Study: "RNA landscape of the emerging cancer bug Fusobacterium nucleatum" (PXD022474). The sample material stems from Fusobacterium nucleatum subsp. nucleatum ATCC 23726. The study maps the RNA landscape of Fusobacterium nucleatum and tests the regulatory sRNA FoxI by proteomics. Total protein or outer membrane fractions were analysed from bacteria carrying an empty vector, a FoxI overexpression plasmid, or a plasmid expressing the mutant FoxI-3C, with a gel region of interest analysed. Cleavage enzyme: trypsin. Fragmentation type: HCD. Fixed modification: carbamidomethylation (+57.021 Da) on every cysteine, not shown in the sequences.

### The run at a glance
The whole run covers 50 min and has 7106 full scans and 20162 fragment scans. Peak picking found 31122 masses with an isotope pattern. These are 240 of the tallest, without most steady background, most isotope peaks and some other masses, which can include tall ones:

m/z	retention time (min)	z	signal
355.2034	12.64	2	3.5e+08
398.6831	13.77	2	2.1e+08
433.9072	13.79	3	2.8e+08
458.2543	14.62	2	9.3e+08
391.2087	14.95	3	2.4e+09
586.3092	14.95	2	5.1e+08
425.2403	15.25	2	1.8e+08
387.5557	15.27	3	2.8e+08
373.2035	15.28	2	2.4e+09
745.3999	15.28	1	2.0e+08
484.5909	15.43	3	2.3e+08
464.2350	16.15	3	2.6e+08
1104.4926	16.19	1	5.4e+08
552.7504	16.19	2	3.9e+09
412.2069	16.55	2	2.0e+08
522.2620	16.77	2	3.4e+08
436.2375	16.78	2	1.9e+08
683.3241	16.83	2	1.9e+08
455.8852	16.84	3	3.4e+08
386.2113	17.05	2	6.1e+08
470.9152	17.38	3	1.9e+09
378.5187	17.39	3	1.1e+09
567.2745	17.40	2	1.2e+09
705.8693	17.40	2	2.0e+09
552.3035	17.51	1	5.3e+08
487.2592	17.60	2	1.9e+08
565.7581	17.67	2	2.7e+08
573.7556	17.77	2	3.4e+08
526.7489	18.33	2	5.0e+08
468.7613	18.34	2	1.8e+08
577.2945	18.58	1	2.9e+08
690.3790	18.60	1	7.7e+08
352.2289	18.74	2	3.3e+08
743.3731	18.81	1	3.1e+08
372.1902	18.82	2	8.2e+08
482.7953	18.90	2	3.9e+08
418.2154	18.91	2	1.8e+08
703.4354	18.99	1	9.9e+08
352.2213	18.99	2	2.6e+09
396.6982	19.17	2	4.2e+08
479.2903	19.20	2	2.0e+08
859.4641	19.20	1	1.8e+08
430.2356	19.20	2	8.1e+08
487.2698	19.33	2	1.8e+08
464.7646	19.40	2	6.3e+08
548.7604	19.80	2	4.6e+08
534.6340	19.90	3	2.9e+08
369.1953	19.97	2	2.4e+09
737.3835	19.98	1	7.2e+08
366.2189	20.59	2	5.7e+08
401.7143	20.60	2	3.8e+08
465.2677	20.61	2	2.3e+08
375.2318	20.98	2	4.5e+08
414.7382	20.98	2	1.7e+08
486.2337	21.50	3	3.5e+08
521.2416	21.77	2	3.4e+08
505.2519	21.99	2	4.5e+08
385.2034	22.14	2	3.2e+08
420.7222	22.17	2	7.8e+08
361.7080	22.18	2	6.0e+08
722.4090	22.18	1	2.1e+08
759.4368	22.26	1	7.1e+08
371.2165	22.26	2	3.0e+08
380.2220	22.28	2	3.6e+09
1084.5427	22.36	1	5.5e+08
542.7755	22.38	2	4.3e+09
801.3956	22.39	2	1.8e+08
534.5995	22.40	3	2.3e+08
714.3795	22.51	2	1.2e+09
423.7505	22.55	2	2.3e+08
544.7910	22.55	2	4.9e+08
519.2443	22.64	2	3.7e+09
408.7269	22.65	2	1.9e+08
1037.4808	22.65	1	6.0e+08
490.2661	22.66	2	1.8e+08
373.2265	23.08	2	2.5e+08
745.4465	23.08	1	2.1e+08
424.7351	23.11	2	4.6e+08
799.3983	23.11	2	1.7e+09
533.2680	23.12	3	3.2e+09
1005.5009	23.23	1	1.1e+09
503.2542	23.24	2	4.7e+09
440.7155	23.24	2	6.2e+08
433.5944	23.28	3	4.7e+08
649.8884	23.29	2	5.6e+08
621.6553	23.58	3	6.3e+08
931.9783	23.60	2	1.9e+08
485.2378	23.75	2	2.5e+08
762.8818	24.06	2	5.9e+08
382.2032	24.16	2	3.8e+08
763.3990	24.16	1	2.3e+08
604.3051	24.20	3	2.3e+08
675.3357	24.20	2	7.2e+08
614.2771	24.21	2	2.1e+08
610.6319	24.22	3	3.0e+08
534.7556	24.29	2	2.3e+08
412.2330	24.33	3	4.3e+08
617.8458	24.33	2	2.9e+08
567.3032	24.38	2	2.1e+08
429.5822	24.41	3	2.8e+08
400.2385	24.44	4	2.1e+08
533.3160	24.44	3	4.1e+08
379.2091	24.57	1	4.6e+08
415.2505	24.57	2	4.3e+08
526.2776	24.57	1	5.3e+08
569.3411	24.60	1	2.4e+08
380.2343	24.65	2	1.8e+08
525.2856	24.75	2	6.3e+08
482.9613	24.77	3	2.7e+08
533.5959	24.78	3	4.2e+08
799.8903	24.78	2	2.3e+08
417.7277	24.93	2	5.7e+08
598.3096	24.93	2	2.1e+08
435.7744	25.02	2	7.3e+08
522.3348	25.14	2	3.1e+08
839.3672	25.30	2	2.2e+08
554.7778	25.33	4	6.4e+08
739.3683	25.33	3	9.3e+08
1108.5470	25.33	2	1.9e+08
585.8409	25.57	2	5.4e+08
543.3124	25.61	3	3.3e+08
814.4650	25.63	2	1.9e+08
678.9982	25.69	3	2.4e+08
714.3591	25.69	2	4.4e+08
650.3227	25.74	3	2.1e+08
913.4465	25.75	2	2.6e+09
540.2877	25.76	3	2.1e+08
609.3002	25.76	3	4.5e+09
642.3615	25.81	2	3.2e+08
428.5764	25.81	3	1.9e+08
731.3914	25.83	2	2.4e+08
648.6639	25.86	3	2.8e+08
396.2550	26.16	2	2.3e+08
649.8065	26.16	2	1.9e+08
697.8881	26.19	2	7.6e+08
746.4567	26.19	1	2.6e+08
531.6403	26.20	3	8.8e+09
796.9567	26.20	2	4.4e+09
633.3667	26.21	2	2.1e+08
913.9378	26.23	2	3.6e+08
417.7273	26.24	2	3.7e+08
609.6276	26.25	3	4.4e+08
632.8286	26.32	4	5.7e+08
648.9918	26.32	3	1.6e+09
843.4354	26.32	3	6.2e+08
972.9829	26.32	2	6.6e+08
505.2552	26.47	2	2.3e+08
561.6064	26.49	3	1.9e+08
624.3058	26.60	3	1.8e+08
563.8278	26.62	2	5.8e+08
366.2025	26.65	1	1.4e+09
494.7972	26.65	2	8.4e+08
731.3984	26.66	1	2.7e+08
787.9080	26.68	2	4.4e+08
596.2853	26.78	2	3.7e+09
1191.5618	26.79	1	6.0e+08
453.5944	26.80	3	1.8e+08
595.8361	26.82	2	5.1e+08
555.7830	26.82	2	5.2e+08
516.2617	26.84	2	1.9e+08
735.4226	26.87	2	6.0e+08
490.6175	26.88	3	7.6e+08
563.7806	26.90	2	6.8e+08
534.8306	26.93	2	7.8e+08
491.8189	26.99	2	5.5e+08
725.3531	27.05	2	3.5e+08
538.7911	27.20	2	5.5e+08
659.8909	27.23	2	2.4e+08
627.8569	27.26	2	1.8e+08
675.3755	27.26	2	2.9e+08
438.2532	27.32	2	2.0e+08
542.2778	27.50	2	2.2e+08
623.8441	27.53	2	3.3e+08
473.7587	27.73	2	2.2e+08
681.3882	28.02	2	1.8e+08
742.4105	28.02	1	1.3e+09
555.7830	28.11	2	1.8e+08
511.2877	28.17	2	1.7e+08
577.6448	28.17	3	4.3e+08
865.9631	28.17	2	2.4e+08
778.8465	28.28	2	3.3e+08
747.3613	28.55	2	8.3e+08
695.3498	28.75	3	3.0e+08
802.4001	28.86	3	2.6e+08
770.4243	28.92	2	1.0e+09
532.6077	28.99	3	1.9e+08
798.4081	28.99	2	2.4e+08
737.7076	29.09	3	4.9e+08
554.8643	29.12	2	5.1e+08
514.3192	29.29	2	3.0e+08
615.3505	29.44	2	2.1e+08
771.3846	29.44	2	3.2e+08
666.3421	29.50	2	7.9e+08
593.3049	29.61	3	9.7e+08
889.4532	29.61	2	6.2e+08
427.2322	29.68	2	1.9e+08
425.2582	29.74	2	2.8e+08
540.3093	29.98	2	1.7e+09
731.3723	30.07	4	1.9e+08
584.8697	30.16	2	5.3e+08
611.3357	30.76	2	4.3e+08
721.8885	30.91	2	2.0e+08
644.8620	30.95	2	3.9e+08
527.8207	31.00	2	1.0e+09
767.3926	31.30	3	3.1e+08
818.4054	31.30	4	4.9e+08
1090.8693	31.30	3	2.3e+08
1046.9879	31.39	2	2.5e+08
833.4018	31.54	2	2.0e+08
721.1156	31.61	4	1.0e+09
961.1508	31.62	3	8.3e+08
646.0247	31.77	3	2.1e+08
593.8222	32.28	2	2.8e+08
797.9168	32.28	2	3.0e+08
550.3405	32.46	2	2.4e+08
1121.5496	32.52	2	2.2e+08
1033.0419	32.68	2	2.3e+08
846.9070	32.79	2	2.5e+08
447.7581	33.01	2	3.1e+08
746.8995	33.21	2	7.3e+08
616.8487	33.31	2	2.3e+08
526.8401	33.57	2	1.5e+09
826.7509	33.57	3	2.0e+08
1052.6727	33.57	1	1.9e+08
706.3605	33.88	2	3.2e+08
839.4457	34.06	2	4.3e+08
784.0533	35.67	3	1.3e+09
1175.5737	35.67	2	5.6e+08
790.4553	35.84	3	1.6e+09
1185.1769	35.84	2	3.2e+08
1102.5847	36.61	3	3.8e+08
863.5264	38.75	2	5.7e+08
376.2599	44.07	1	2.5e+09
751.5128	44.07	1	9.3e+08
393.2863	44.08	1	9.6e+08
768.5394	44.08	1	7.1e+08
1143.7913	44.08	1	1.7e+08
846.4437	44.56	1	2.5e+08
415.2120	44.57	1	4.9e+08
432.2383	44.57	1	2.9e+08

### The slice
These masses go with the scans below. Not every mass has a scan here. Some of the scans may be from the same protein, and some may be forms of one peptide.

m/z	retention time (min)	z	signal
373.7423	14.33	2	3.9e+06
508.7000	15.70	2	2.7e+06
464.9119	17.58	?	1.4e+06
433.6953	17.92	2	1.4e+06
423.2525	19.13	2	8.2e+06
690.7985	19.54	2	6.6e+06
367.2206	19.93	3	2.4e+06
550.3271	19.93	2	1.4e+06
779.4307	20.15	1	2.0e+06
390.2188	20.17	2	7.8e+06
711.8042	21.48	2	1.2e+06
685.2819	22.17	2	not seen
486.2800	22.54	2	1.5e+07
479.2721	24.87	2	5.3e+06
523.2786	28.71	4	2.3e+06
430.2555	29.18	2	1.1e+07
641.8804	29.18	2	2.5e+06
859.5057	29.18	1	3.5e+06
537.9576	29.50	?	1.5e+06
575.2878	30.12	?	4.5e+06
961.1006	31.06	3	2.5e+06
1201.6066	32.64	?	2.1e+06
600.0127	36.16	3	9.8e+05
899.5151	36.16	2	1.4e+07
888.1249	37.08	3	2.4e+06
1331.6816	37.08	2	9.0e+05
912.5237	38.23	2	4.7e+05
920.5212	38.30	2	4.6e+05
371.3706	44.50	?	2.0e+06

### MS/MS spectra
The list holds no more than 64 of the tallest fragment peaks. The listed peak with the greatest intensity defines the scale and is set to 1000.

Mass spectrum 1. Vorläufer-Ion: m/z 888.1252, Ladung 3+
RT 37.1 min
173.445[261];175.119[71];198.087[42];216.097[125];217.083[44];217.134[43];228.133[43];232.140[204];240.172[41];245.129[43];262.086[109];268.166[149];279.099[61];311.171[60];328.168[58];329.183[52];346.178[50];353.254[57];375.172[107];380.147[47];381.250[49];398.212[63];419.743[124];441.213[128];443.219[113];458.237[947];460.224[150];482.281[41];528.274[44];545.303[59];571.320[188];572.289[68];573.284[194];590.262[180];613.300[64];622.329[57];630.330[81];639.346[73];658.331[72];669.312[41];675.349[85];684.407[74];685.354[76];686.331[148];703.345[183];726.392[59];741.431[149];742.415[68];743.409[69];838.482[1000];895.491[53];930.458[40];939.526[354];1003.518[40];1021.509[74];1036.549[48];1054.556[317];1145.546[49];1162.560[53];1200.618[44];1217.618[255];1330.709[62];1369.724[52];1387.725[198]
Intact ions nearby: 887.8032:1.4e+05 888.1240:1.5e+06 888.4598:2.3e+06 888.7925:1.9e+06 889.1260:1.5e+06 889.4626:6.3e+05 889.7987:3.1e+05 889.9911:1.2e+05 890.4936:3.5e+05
What each peak is: 175.119 is y1, 232.140 is y2, 458.237 is y4, 571.320 is y5, 684.407 is y6, 741.431 is y7, 838.482 is y8, 419.743 is y8++, 939.526 is y9, 1054.556 is y10, 1217.618 is y11, 1330.709 is y12, 1387.725 is y13, 216.097 is b2, 329.183 is b3, 590.262 is b5, 703.345 is b6, 1162.560 is b10, 441.213 is y4-NH3, 1036.549 is y10-H2O, 1369.724 is y13-H2O, 685.354 is y13-H2O++, 198.087 is b2-H2O, 311.171 is b3-H2O, 639.346 is b6-CH4SO, 675.349 is a6, 217.083 is int DT, 217.134 is int PF-CO, 228.133 is int LN, 245.129 is int PF, 262.086 is int NM(+15.99), 268.166 is int PGL, 279.099 is int YD, 328.168 is int PFT-H2O, 346.178 is int PFT, 375.172 is int LNM(+15.99), 380.147 is int YDT, 381.250 is int PGLI, 630.330 is int PFTNIG
Best hit: NTLNM(+15.99)IPFTNIGLYDTPGLIPEGR
Est. probability: 99%

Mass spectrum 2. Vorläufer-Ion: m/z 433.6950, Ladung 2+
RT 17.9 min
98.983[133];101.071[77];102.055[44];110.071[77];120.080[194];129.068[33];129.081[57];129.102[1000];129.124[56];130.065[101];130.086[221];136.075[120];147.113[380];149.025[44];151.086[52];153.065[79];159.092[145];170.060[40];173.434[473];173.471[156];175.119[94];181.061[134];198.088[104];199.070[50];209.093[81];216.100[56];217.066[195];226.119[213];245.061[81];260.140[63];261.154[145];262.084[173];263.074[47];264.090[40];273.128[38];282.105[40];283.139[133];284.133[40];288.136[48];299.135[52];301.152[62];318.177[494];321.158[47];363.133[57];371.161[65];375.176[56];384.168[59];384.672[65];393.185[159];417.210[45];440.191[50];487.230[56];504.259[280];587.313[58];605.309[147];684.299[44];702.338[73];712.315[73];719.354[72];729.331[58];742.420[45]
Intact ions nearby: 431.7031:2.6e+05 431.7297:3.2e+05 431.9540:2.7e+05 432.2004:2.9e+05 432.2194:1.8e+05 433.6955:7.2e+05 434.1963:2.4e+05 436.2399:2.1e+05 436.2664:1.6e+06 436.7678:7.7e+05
What each peak is: 147.113 is y1, 261.154 is y2, 318.177 is y3, 504.259 is y4, 605.309 is y5, 719.354 is y6, 262.084 is b2, 363.133 is b3, 129.102 is y1-H2O, 130.086 is y1-NH3, 301.152 is y3-NH3, 487.230 is y4-NH3, 198.088 is b2-CH4SO, 245.061 is b2-NH3, 299.135 is b3-CH4SO, 159.092 is imm(W)
Best hit: M(+15.99)NTWGNK
Est. probability: 99%

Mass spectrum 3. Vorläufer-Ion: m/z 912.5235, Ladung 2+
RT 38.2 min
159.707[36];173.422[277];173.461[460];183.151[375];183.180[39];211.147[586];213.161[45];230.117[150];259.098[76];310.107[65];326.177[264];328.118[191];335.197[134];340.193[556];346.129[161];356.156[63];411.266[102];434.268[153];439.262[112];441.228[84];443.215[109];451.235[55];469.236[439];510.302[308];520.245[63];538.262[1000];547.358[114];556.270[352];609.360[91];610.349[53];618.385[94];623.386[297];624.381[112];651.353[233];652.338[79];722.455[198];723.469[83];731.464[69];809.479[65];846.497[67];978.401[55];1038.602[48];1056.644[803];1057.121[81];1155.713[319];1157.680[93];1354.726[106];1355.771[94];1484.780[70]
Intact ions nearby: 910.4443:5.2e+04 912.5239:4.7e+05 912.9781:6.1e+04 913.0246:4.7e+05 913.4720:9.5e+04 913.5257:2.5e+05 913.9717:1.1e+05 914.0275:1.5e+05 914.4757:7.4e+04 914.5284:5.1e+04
What each peak is: 335.197 is y3, 434.268 is y4, 547.358 is y5, 618.385 is y6, 731.464 is y7, 846.497 is y8, 1056.644 is y10, 1155.713 is y11, 211.147 is b2, 340.193 is b3, 469.236 is b4, 556.270 is b5, 538.262 is b5-H2O, 651.353 is b6-H2O, 183.151 is a2, 213.161 is int IV, 326.177 is int PLD, 328.118 is int EES-H2O, 346.129 is int EES, 439.262 is int PLDI, 510.302 is int PLDIA, 623.386 is int PLDIAI
Best hit: (+26.02)-LAEESIVPLDIAIVSTK
Est. probability: 90%

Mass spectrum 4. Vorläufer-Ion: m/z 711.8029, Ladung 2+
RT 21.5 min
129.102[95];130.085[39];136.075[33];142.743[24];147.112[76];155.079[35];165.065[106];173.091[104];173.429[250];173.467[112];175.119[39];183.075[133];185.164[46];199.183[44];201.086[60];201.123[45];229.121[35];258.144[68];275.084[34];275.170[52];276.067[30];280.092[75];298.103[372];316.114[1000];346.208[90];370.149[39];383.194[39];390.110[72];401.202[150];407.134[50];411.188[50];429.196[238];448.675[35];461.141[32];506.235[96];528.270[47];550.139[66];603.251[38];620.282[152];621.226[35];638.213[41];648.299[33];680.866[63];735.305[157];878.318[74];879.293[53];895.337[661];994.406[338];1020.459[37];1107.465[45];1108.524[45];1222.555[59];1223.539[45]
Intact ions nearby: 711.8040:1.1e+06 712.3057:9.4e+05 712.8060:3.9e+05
What each peak is: 147.112 is y1, 275.170 is y2, 346.208 is y3, 506.235 is y4, 620.282 is y5, 735.305 is y6, 895.337 is y7, 994.406 is y8, 201.086 is b2, 316.114 is b3, 429.196 is b4, 528.270 is b5, 129.102 is y1-H2O, 130.085 is y1-NH3, 258.144 is y2-NH3, 603.251 is y5-NH3, 878.318 is y7-NH3, 183.075 is b2-H2O, 298.103 is b3-H2O, 411.188 is b4-H2O, 173.091 is a2, 401.202 is a4, 461.141 is int DNCA, 550.139 is int CDNC
Best hit: (+42.01)-ASDLVCDNCAQK
Est. probability: 90%

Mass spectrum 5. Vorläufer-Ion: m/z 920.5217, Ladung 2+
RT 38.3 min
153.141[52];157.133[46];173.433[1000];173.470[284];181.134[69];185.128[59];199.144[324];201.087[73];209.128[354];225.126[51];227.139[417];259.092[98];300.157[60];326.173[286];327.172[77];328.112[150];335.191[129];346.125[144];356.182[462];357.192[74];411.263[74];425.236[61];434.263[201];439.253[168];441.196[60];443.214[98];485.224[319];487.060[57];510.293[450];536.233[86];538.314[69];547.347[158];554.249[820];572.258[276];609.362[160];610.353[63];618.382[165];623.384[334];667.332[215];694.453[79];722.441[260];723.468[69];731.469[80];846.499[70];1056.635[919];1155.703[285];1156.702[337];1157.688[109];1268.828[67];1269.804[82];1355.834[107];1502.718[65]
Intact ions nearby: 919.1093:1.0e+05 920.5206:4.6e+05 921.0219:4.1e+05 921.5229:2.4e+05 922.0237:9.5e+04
Against scan 3, the neutral mass is about 16.00 Da heavier. Shared peaks include that scan's y3, y4, y5, y6, y7, y8, y10 and y11. Shifted by that mass: that scan's b2 to 227.139, b3 to 356.182, b4 to 485.224, b5 to 572.258.
What each peak is: 335.191 is y3, 434.263 is y4, 547.347 is y5, 618.382 is y6, 731.469 is y7, 846.499 is y8, 1056.635 is y10, 1155.703 is y11, 1355.834 is y13, 227.139 is b2, 356.182 is b3, 485.224 is b4, 572.258 is b5, 209.128 is b2-H2O, 554.249 is b5-H2O, 667.332 is b6-H2O, 199.144 is a2, 157.133 is int IA-CO, 185.128 is int IA, 201.087 is int AE, 259.092 is int EE, 300.157 is int DIA, 326.173 is int PLD, 346.125 is int EES, 439.253 is int PLDI, 510.293 is int PLDIA, 1156.702 is y11 isotope
Best hit: (+42.01)-LAEESIVPLDIAIVSTK
Est. probability: 90%

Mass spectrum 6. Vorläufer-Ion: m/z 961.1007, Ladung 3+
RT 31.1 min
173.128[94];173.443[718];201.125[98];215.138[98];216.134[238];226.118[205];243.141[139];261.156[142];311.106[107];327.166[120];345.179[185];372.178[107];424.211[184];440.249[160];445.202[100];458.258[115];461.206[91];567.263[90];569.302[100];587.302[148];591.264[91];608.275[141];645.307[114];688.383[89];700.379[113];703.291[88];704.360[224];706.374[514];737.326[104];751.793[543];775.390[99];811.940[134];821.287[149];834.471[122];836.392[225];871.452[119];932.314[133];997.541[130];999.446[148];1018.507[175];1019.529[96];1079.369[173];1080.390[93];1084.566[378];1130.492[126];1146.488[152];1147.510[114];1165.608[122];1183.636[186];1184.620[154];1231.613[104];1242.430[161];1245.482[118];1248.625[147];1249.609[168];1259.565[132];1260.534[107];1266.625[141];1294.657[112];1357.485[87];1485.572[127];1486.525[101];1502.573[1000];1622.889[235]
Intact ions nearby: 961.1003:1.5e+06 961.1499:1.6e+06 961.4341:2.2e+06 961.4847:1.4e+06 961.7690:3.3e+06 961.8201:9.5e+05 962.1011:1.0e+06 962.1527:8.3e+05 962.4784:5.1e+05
What each peak is: 261.156 is y2, 1245.482 is y9, 1502.573 is y11, 751.793 is y11++, 216.134 is b2, 345.179 is b3, 458.258 is b4, 587.302 is b5, 700.379 is b6, 871.452 is b8, 1018.507 is b9, 1165.608 is b10, 1266.625 is b11, 1485.572 is y11-NH3, 1260.534 is y20-NH3++, 327.166 is b3-H2O, 440.249 is b4-H2O, 569.302 is b5-H2O, 1248.625 is b11-H2O, 1249.609 is b11-NH3, 372.178 is int ELE
Best hit: SKELELGNFFTIPCDCCKEEYNK
Est. probability: 99%
Likely also present: DSNKYEVYM(+15.99)LPTLQVSYKPTDFVK (3+), giving 445.202 is b4, 706.374 is y6, 834.471 is y7, 997.541 is y8, 999.446 is b8, 1084.566 is y9, 1183.636 is y10, 1259.565 is b10

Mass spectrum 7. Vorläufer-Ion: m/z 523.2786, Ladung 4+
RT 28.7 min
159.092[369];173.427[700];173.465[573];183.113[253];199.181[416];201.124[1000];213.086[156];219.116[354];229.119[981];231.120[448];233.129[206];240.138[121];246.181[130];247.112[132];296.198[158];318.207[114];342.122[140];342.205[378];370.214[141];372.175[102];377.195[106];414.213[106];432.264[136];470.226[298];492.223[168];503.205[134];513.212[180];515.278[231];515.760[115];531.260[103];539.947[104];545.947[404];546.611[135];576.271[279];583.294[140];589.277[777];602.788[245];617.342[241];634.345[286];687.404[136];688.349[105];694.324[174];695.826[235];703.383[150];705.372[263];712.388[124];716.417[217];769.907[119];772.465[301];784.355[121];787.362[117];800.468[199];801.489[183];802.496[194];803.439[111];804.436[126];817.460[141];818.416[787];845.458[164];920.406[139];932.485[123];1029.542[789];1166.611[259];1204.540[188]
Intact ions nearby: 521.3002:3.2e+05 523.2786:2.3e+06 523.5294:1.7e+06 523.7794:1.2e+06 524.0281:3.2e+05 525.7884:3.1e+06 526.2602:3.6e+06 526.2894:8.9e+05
What each peak is: 246.181 is y2, 432.264 is y3, 617.342 is y5, 716.417 is y6, 845.458 is y7, 932.485 is y8, 1029.542 is y9, 515.278 is y9++, 1166.611 is y10, 712.388 is y12++, 818.416 is y14++, 545.947 is y14+++, 229.119 is b2, 342.205 is b3, 703.383 is y12-H2O++, 201.124 is a2, 470.226 is int PDEK, 159.092 is imm(W)
Best hit: LDLIPDEKHPSEVANWVK
Est. probability: 99%

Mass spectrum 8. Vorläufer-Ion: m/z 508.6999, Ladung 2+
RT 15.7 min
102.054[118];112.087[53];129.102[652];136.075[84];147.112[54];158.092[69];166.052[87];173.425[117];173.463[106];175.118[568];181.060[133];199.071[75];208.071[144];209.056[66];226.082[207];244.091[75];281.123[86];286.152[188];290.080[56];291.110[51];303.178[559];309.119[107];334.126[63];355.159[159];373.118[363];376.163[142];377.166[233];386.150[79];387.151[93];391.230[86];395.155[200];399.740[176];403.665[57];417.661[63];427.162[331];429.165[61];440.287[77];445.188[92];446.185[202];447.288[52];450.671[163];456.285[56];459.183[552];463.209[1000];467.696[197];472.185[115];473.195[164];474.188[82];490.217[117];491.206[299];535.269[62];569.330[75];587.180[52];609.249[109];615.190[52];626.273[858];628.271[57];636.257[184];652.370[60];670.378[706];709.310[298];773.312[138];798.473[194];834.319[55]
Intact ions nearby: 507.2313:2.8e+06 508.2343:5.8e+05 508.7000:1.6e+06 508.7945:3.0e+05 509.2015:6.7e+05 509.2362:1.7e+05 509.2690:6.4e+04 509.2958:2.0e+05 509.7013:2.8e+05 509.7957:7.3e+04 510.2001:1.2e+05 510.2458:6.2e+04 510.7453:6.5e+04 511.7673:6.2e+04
What each peak is: 175.118 is y1, 303.178 is y2, 463.209 is y3, 626.273 is y4, 773.312 is y5, 387.151 is y5++, 244.091 is b2, 158.092 is y1-NH3, 286.152 is y2-NH3, 446.185 is y3-NH3, 609.249 is y4-NH3, 709.310 is y5-CH4SO, 355.159 is y5-CH4SO++, 226.082 is b2-H2O, 373.118 is b3-H2O, 102.054 is a1, 112.087 is imm(R-NH3), 136.075 is imm(Y)
Best hit: ENM(+15.99)YCQR
Est. probability: 99%

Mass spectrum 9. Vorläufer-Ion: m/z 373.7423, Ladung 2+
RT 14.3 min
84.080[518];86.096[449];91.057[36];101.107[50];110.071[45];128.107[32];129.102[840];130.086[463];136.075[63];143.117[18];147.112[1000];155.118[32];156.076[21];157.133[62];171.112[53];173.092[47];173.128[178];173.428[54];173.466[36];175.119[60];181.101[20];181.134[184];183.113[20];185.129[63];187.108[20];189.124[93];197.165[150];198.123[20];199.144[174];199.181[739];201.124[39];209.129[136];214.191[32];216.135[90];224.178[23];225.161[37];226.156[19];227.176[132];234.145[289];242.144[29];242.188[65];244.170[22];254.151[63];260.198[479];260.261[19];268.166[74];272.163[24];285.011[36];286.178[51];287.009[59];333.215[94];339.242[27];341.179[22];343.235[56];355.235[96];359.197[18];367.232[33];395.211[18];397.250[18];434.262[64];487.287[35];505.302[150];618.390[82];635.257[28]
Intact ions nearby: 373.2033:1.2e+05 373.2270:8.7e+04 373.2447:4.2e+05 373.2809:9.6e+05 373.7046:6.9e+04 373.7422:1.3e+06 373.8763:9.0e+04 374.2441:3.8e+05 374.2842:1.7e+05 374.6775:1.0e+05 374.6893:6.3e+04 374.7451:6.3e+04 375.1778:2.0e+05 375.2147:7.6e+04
What each peak is: 147.112 is y1, 234.145 is y2, 333.215 is y3, 434.262 is y4, 505.302 is y5, 618.390 is y6, 242.188 is b2, 129.102 is y1-H2O, 130.086 is y1-NH3, 216.135 is y2-H2O, 487.287 is y5-H2O, 224.178 is b2-H2O, 225.161 is b2-NH3, 397.250 is b4-NH3, 101.107 is a1, 214.191 is a2, 254.151 is int ATV-H2O, 268.166 is int IAT-H2O, 272.163 is int ATV, 286.178 is int IAT, 359.197 is int ATVS, 84.080 is imm(K-NH3), 86.096 is imm(L/I)
Best hit: KIATVSK
Est. probability: 99%

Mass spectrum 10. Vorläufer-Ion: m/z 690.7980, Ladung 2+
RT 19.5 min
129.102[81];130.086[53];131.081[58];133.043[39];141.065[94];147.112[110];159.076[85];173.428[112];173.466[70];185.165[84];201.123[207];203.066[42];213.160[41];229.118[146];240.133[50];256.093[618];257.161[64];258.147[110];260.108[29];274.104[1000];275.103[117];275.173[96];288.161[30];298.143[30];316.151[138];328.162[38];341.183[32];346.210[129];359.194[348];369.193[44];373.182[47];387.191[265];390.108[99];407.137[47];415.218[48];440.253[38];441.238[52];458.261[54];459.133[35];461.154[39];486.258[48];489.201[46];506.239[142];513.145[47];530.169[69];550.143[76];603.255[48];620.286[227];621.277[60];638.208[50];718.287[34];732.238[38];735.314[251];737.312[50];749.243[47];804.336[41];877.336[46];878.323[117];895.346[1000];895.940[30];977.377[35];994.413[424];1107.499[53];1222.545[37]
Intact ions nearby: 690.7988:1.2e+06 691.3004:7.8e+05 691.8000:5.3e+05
Compared with scan 4, the neutral mass is about 42.01 Da lighter. Shared peaks include scan 4's y1, y2, y3, y4, y5, y6, y7 and y8. Moved by the same mass: scan 4's b2 to 159.076, b3 to 274.104, b4 to 387.191, b5 to 486.258.
What each peak is: 147.112 is y1, 275.173 is y2, 346.210 is y3, 506.239 is y4, 620.286 is y5, 735.314 is y6, 895.346 is y7, 994.413 is y8, 1107.499 is y9, 159.076 is b2, 274.104 is b3, 387.191 is b4, 486.258 is b5, 129.102 is y1-H2O, 130.086 is y1-NH3, 257.161 is y2-H2O, 258.147 is y2-NH3, 603.255 is y5-NH3, 718.287 is y6-NH3, 877.336 is y7-H2O, 878.323 is y7-NH3, 977.377 is y8-NH3, 489.201 is y8-NH3++, 141.065 is b2-H2O, 256.093 is b3-H2O, 131.081 is a2, 359.194 is a4, 458.261 is a5, 185.165 is int LV-CO, 201.123 is int DL-CO, 203.066 is int SD, 213.160 is int LV, 229.118 is int DL, 260.108 is int VC, 298.143 is int SDL-H2O, 316.151 is int SDL, 390.108 is int CDN, 415.218 is int SDLV, 550.143 is int CDNC, 133.043 is imm(C(cam))
Best hit: ASDLVCDNCAQK
Est. probability: 99%

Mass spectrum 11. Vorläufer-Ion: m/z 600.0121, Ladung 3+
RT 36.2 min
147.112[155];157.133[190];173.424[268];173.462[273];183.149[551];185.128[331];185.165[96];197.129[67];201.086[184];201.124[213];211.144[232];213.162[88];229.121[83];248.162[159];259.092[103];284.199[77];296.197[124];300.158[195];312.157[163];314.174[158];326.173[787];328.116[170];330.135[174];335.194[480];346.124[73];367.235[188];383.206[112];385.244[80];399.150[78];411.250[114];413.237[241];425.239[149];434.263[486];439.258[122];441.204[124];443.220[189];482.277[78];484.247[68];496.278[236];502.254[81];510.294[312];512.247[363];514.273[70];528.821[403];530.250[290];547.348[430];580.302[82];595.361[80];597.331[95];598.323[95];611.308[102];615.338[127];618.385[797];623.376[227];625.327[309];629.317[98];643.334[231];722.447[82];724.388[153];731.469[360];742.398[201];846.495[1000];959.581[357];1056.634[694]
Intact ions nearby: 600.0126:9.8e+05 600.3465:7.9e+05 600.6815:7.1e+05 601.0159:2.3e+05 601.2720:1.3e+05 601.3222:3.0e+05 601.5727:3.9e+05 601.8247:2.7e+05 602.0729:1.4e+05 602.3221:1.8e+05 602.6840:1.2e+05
Compared with scan 3, the neutral mass is about 26.02 Da lighter. Shared peaks include scan 3's y3, y4, y5, y6, y7, y8 and y10. Shifted by that mass: scan 3's b2 to 185.128, b3 to 314.174, b4 to 443.220, b5 to 530.250.
What each peak is: 147.112 is y1, 248.162 is y2, 335.194 is y3, 434.263 is y4, 547.348 is y5, 618.385 is y6, 731.469 is y7, 846.495 is y8, 959.581 is y9, 1056.634 is y10, 528.821 is y10++, 185.128 is b2, 314.174 is b3, 443.220 is b4, 530.250 is b5, 643.334 is b6, 742.398 is b7, 625.327 is b6-H2O, 724.388 is b7-H2O, 157.133 is a2, 502.254 is a5, 615.338 is a6, 183.149 is int PL-CO, 185.165 is int IV-CO, 197.129 is int VP, 201.086 is int AE, 201.124 is int SI, 211.144 is int PL, 213.162 is int IV, 229.121 is int LD, 259.092 is int EE, 284.199 is int AIV, 300.158 is int DIA, 326.173 is int PLD, 328.116 is int EES-H2O, 346.124 is int EES, 425.239 is int VPLD, 439.258 is int PLDI, 510.294 is int PLDIA, 623.376 is int PLDIAI
Best hit: LAEESIVPLDIAIVSTK
Est. probability: 99%

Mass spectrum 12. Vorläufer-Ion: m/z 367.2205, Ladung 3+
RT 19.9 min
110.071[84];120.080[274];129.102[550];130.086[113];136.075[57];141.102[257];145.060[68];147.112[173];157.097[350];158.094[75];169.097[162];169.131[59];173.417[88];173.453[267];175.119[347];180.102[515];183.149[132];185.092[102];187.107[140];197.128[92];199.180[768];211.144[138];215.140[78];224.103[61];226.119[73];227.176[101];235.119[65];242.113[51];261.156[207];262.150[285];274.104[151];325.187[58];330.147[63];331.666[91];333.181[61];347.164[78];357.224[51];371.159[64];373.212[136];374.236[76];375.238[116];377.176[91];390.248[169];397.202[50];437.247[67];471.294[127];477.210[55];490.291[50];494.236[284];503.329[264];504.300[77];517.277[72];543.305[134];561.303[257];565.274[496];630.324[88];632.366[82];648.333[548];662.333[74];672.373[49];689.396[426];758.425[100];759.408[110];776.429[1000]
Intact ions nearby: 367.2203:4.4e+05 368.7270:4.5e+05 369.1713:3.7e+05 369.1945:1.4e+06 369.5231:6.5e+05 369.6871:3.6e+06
What each peak is: 147.112 is y1, 390.248 is y3, 503.329 is y4, 632.366 is y5, 689.396 is y6, 776.429 is y7, 437.247 is y8++, 227.176 is b2, 129.102 is y1-H2O, 130.086 is y1-NH3, 373.212 is y3-NH3, 672.373 is y6-NH3, 758.425 is y7-H2O, 759.408 is y7-NH3, 199.180 is a2, 224.103 is int PSG-H2O, 242.113 is int PSG, 274.104 is int SGE, 357.224 is int ISR, 371.159 is int PSGE
Best hit: IIPSGEISRK
Est. probability: 99%

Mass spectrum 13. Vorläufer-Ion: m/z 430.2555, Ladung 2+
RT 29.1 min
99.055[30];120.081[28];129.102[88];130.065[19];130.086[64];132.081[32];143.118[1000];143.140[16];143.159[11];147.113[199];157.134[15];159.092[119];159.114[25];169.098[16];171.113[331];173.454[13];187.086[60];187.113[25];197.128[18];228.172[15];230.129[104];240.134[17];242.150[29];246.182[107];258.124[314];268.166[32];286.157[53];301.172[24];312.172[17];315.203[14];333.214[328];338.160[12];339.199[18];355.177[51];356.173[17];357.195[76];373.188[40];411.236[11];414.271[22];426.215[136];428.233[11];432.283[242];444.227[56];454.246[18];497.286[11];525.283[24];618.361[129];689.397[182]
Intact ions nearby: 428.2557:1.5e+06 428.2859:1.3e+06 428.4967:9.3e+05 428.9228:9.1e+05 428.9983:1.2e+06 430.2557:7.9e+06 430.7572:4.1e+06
What each peak is: 147.113 is y1, 246.182 is y2, 333.214 is y3, 432.283 is y4, 618.361 is y5, 689.397 is y6, 171.113 is b2, 242.150 is b3, 428.233 is b4, 129.102 is y1-H2O, 130.086 is y1-NH3, 228.172 is y2-H2O, 315.203 is y3-H2O, 414.271 is y4-H2O, 301.172 is y5-NH3++, 143.118 is a2, 230.129 is int AW-CO, 258.124 is int AW, 286.157 is int WV, 355.177 is int WVS-H2O, 357.195 is int AWV, 373.188 is int WVS, 444.227 is int AWVS, 159.092 is imm(W)
Best hit: GLAWVSVK
Est. probability: 99%

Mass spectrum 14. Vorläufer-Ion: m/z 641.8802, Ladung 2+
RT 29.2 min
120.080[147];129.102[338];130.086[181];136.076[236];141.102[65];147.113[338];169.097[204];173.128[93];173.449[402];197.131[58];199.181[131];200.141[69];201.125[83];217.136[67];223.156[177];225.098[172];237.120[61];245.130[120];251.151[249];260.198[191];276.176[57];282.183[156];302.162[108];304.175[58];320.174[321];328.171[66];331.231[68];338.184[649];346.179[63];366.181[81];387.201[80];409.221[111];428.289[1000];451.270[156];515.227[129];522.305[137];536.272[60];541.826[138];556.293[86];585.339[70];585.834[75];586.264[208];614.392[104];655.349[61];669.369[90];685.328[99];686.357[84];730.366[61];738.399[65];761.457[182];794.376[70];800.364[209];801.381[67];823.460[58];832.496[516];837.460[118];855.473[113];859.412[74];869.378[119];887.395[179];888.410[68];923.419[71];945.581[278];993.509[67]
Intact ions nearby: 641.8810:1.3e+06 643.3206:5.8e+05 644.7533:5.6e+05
What each peak is: 147.113 is y1, 260.198 is y2, 331.231 is y3, 428.289 is y4, 614.392 is y6, 761.457 is y7, 832.496 is y8, 945.581 is y9, 541.826 is y10++, 585.339 is y11++, 201.125 is b2, 338.184 is b3, 451.270 is b4, 522.305 is b5, 669.369 is b6, 855.473 is b8, 129.102 is y1-H2O, 130.086 is y1-NH3, 320.174 is b3-H2O, 738.399 is b7-H2O, 837.460 is b8-H2O, 173.128 is a2, 141.102 is int PA-CO, 169.097 is int PA, 197.131 is int VP, 223.156 is int HL-CO, 225.098 is int SH, 251.151 is int HL, 282.183 is int PAI, 409.221 is int SHLA, 120.080 is imm(F)
Best hit: ISHLAFSVPAIK
Est. probability: 99%

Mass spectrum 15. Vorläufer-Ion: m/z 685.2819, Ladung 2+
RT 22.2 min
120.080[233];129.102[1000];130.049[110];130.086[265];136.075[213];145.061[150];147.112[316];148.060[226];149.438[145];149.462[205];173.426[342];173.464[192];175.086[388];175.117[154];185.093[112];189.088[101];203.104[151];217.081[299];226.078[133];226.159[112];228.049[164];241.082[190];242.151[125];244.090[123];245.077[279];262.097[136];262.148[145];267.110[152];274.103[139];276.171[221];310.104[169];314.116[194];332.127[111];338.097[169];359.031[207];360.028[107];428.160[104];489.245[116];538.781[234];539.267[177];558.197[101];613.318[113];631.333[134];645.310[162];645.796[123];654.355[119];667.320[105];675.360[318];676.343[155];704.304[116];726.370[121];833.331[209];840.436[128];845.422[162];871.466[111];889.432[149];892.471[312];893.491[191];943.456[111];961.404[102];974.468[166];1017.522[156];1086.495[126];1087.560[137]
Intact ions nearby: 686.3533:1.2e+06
What each peak is: none
Best hit: no peptide assigned

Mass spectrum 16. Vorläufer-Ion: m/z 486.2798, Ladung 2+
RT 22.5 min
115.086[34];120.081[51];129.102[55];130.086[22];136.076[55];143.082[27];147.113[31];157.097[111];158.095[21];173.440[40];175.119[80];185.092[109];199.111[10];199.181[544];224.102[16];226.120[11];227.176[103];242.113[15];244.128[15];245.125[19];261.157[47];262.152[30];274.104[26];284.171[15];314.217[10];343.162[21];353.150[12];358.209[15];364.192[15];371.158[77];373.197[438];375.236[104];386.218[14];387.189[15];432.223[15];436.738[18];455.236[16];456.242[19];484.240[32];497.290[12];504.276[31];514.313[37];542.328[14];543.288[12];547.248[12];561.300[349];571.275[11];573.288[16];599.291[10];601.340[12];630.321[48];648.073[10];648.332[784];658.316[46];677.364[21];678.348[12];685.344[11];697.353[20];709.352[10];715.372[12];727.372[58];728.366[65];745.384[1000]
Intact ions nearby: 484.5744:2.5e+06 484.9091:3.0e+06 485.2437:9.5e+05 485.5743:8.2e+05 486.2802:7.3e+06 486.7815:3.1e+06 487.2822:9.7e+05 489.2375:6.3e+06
Compared with scan 12, the neutral mass is about 128.09 Da lighter. Recurring here: that scan's b2. Shifted by that mass: scan 12's y3 to 262.152 (y2 here), y4 to 375.236 (y3 here), y5 to 504.276 (y4 here), y6 to 561.300 (y5 here), y7 to 648.332 (y6 here).
What each peak is: 175.119 is y1, 262.152 is y2, 375.236 is y3, 504.276 is y4, 561.300 is y5, 648.332 is y6, 745.384 is y7, 373.197 is y7++, 227.176 is b2, 158.095 is y1-NH3, 245.125 is y2-NH3, 358.209 is y3-NH3, 244.128 is y4-NH3++, 543.288 is y5-H2O, 630.321 is y6-H2O, 727.372 is y7-H2O, 364.192 is y7-H2O++, 199.181 is a2, 157.097 is int PS-CO, 185.092 is int PS, 224.102 is int PSG-H2O, 242.113 is int PSG, 274.104 is int SGE, 371.158 is int PSGE, 387.189 is int SGEI, 484.240 is int PSGEI, 571.275 is int PSGEIS
Best hit: IIPSGEISR
Est. probability: 99%

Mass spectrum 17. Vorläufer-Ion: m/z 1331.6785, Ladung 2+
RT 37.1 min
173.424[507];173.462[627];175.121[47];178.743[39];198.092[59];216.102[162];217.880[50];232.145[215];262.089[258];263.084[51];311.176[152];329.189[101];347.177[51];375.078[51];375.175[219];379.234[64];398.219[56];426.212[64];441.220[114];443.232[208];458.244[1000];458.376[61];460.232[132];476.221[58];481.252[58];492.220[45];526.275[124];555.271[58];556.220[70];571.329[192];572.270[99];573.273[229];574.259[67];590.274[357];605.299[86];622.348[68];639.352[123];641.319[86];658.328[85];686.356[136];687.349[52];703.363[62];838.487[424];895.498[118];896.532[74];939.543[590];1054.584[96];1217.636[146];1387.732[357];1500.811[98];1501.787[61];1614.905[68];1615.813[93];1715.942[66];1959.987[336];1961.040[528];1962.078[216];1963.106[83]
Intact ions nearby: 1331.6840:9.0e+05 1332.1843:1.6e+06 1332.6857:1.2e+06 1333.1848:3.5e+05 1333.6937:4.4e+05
The same neutral mass as scan 1, in a different charge state and at about the same time. The peaks in common include that scan's y1, y2, y4, y5, y8, y9, y11 and y13.
What each peak is: 175.121 is y1, 232.145 is y2, 458.244 is y4, 571.329 is y5, 838.487 is y8, 939.543 is y9, 1054.584 is y10, 1217.636 is y11, 1387.732 is y13, 1500.811 is y14, 1715.942 is y16, 216.102 is b2, 329.189 is b3, 443.232 is b4, 590.274 is b5, 703.363 is b6, 441.220 is y4-NH3, 198.092 is b2-H2O, 311.176 is b3-H2O, 426.212 is b4-NH3, 639.352 is b6-CH4SO, 262.089 is int NM(+15.99), 375.175 is int LNM(+15.99)
Best hit: NTLNM(+15.99)IPFTNIGLYDTPGLIPEGR
Est. probability: 99%

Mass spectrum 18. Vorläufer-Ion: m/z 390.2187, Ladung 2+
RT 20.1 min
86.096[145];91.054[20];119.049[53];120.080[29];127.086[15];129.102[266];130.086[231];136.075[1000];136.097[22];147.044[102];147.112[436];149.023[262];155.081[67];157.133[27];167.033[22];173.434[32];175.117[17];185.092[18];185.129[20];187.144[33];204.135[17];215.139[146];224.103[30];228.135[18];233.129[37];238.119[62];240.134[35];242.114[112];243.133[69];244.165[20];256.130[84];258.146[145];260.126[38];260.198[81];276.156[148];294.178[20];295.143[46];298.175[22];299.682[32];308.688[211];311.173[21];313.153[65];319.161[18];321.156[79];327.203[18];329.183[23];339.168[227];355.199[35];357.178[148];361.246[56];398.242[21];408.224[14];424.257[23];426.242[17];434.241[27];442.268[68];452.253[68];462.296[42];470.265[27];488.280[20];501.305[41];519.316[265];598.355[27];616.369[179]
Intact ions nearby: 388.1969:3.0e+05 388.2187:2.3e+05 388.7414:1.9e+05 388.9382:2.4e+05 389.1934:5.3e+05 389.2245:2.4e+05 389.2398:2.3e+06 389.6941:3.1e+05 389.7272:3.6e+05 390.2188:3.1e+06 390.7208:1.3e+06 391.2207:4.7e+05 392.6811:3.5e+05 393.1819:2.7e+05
What each peak is: 147.112 is y1, 260.198 is y2, 361.246 is y3, 462.296 is y4, 519.316 is y5, 616.369 is y6, 308.688 is y6++, 129.102 is y1-H2O, 130.086 is y1-NH3, 501.305 is y5-H2O, 598.355 is y6-H2O, 299.682 is y6-H2O++, 233.129 is a2, 127.086 is int PG-CO, 155.081 is int PG, 187.144 is int TI-CO, 215.139 is int TI, 238.119 is int PGT-H2O, 242.114 is int GTT-H2O, 256.130 is int PGT, 260.126 is int GTT, 357.178 is int PGTT, 470.265 is int PGTTI, 86.096 is imm(L/I), 136.075 is imm(Y)
Best hit: YPGTTIK
Est. probability: 95%

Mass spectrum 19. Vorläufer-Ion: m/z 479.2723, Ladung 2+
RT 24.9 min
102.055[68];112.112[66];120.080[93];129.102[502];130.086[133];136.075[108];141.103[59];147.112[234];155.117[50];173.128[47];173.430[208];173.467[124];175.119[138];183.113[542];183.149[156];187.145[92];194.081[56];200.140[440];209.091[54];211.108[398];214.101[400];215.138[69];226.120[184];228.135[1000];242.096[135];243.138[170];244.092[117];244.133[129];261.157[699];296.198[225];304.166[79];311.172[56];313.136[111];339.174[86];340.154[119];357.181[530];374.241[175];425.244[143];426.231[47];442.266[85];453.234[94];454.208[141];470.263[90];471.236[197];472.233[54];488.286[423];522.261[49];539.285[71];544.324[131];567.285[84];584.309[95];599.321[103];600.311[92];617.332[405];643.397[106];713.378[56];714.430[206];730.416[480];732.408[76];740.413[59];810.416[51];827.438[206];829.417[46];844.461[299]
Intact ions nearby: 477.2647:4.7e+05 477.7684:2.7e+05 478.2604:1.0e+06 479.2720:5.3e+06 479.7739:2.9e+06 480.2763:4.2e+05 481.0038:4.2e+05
What each peak is: 147.112 is y1, 261.157 is y2, 374.241 is y3, 488.286 is y4, 617.332 is y5, 730.416 is y6, 844.461 is y7, 228.135 is b2, 470.263 is b4, 584.309 is b5, 129.102 is y1-H2O, 130.086 is y1-NH3, 244.133 is y2-NH3, 599.321 is y5-H2O, 600.311 is y5-NH3, 713.378 is y6-NH3, 827.438 is y7-NH3, 211.108 is b2-NH3, 453.234 is b4-NH3, 567.285 is b5-NH3, 200.140 is a2, 442.266 is a4, 244.092 is int EN, 357.181 is int NLE, 102.055 is imm(E)
Best hit: LNLENINK
Est. probability: 99%

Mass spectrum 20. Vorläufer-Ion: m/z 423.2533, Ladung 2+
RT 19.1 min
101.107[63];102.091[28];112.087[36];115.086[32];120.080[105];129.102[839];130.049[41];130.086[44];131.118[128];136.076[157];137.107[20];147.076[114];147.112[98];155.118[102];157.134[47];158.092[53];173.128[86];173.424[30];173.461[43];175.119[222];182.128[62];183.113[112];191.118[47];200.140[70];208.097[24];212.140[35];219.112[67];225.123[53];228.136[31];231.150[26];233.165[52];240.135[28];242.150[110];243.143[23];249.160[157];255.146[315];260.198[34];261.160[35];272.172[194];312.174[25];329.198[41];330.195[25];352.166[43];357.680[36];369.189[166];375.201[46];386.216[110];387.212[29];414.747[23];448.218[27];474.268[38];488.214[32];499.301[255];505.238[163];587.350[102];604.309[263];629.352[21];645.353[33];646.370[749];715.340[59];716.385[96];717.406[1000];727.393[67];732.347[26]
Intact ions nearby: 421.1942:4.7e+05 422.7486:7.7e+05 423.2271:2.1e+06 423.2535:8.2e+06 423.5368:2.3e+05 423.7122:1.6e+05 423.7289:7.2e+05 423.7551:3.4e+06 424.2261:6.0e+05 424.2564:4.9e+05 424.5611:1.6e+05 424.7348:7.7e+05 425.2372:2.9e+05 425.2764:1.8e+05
What each peak is: 175.119 is y1, 272.172 is y2, 386.216 is y3, 499.301 is y4, 646.370 is y5, 717.406 is y6, 200.140 is b2, 158.092 is y1-NH3, 255.146 is y2-NH3, 369.189 is y3-NH3, 182.128 is b2-H2O, 183.113 is b2-NH3, 329.198 is b3-H2O, 101.107 is a1, 191.118 is int AF-CO, 219.112 is int AF, 228.136 is int IN, 233.165 is int FI-CO, 261.160 is int FI, 375.201 is int FIN, 112.087 is imm(R-NH3), 120.080 is imm(F)
Best hit: KAFINPR
Est. probability: 99%

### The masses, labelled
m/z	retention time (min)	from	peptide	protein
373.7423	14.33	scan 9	KIATVSK	yqeH
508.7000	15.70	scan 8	ENM(+15.99)YCQR	yqeH
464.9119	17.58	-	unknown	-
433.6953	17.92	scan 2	M(+15.99)NTWGNK	aroC
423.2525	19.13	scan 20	KAFINPR	yqeH
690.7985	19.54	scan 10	ASDLVCDNCAQK	yqeH
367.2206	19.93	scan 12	IIPSGEISRK	yqeH
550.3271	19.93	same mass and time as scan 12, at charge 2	IIPSGEISRK	yqeH
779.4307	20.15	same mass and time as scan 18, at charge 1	YPGTTIK	yqeH
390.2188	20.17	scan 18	YPGTTIK	yqeH
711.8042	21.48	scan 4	(+42.01)-ASDLVCDNCAQK	yqeH
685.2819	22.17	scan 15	unknown	-
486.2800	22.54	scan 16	IIPSGEISR	yqeH
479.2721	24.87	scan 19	LNLENINK	aroC
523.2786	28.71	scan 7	LDLIPDEKHPSEVANWVK	yqeH
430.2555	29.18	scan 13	GLAWVSVK	yqeH
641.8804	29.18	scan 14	ISHLAFSVPAIK	aroC
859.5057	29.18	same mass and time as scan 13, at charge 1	GLAWVSVK	yqeH
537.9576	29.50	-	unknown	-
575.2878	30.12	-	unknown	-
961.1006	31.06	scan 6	SKELELGNFFTIPCDCCKEEYNK	yqeH
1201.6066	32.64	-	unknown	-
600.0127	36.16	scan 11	LAEESIVPLDIAIVSTK	yqeH
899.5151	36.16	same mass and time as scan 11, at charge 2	LAEESIVPLDIAIVSTK	yqeH
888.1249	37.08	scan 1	NTLNM(+15.99)IPFTNIGLYDTPGLIPEGR	yqeH
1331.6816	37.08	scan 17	NTLNM(+15.99)IPFTNIGLYDTPGLIPEGR	yqeH
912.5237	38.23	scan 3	(+26.02)-LAEESIVPLDIAIVSTK	yqeH
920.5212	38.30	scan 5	(+42.01)-LAEESIVPLDIAIVSTK	yqeH
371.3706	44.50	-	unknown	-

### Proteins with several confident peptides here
- Scans 1, 3, 4, 5, 6, 7, 8, 9, 10, 11, 12, 13, 16, 17, 18 and 20: 12 peptides of Ribosome biogenesis GTPase YqeH (yqeH, D5RCM8). These scans cover residues 31-37, 104-121, 124-140, 183-242, 290-312, 332-339 and 359-365 of its 366 residues.
- Scans 2, 14 and 19: 3 peptides of Chorismate synthase (aroC, D5REH4). These scans cover residues 1-7, 34-41 and 237-248 of its 357 residues.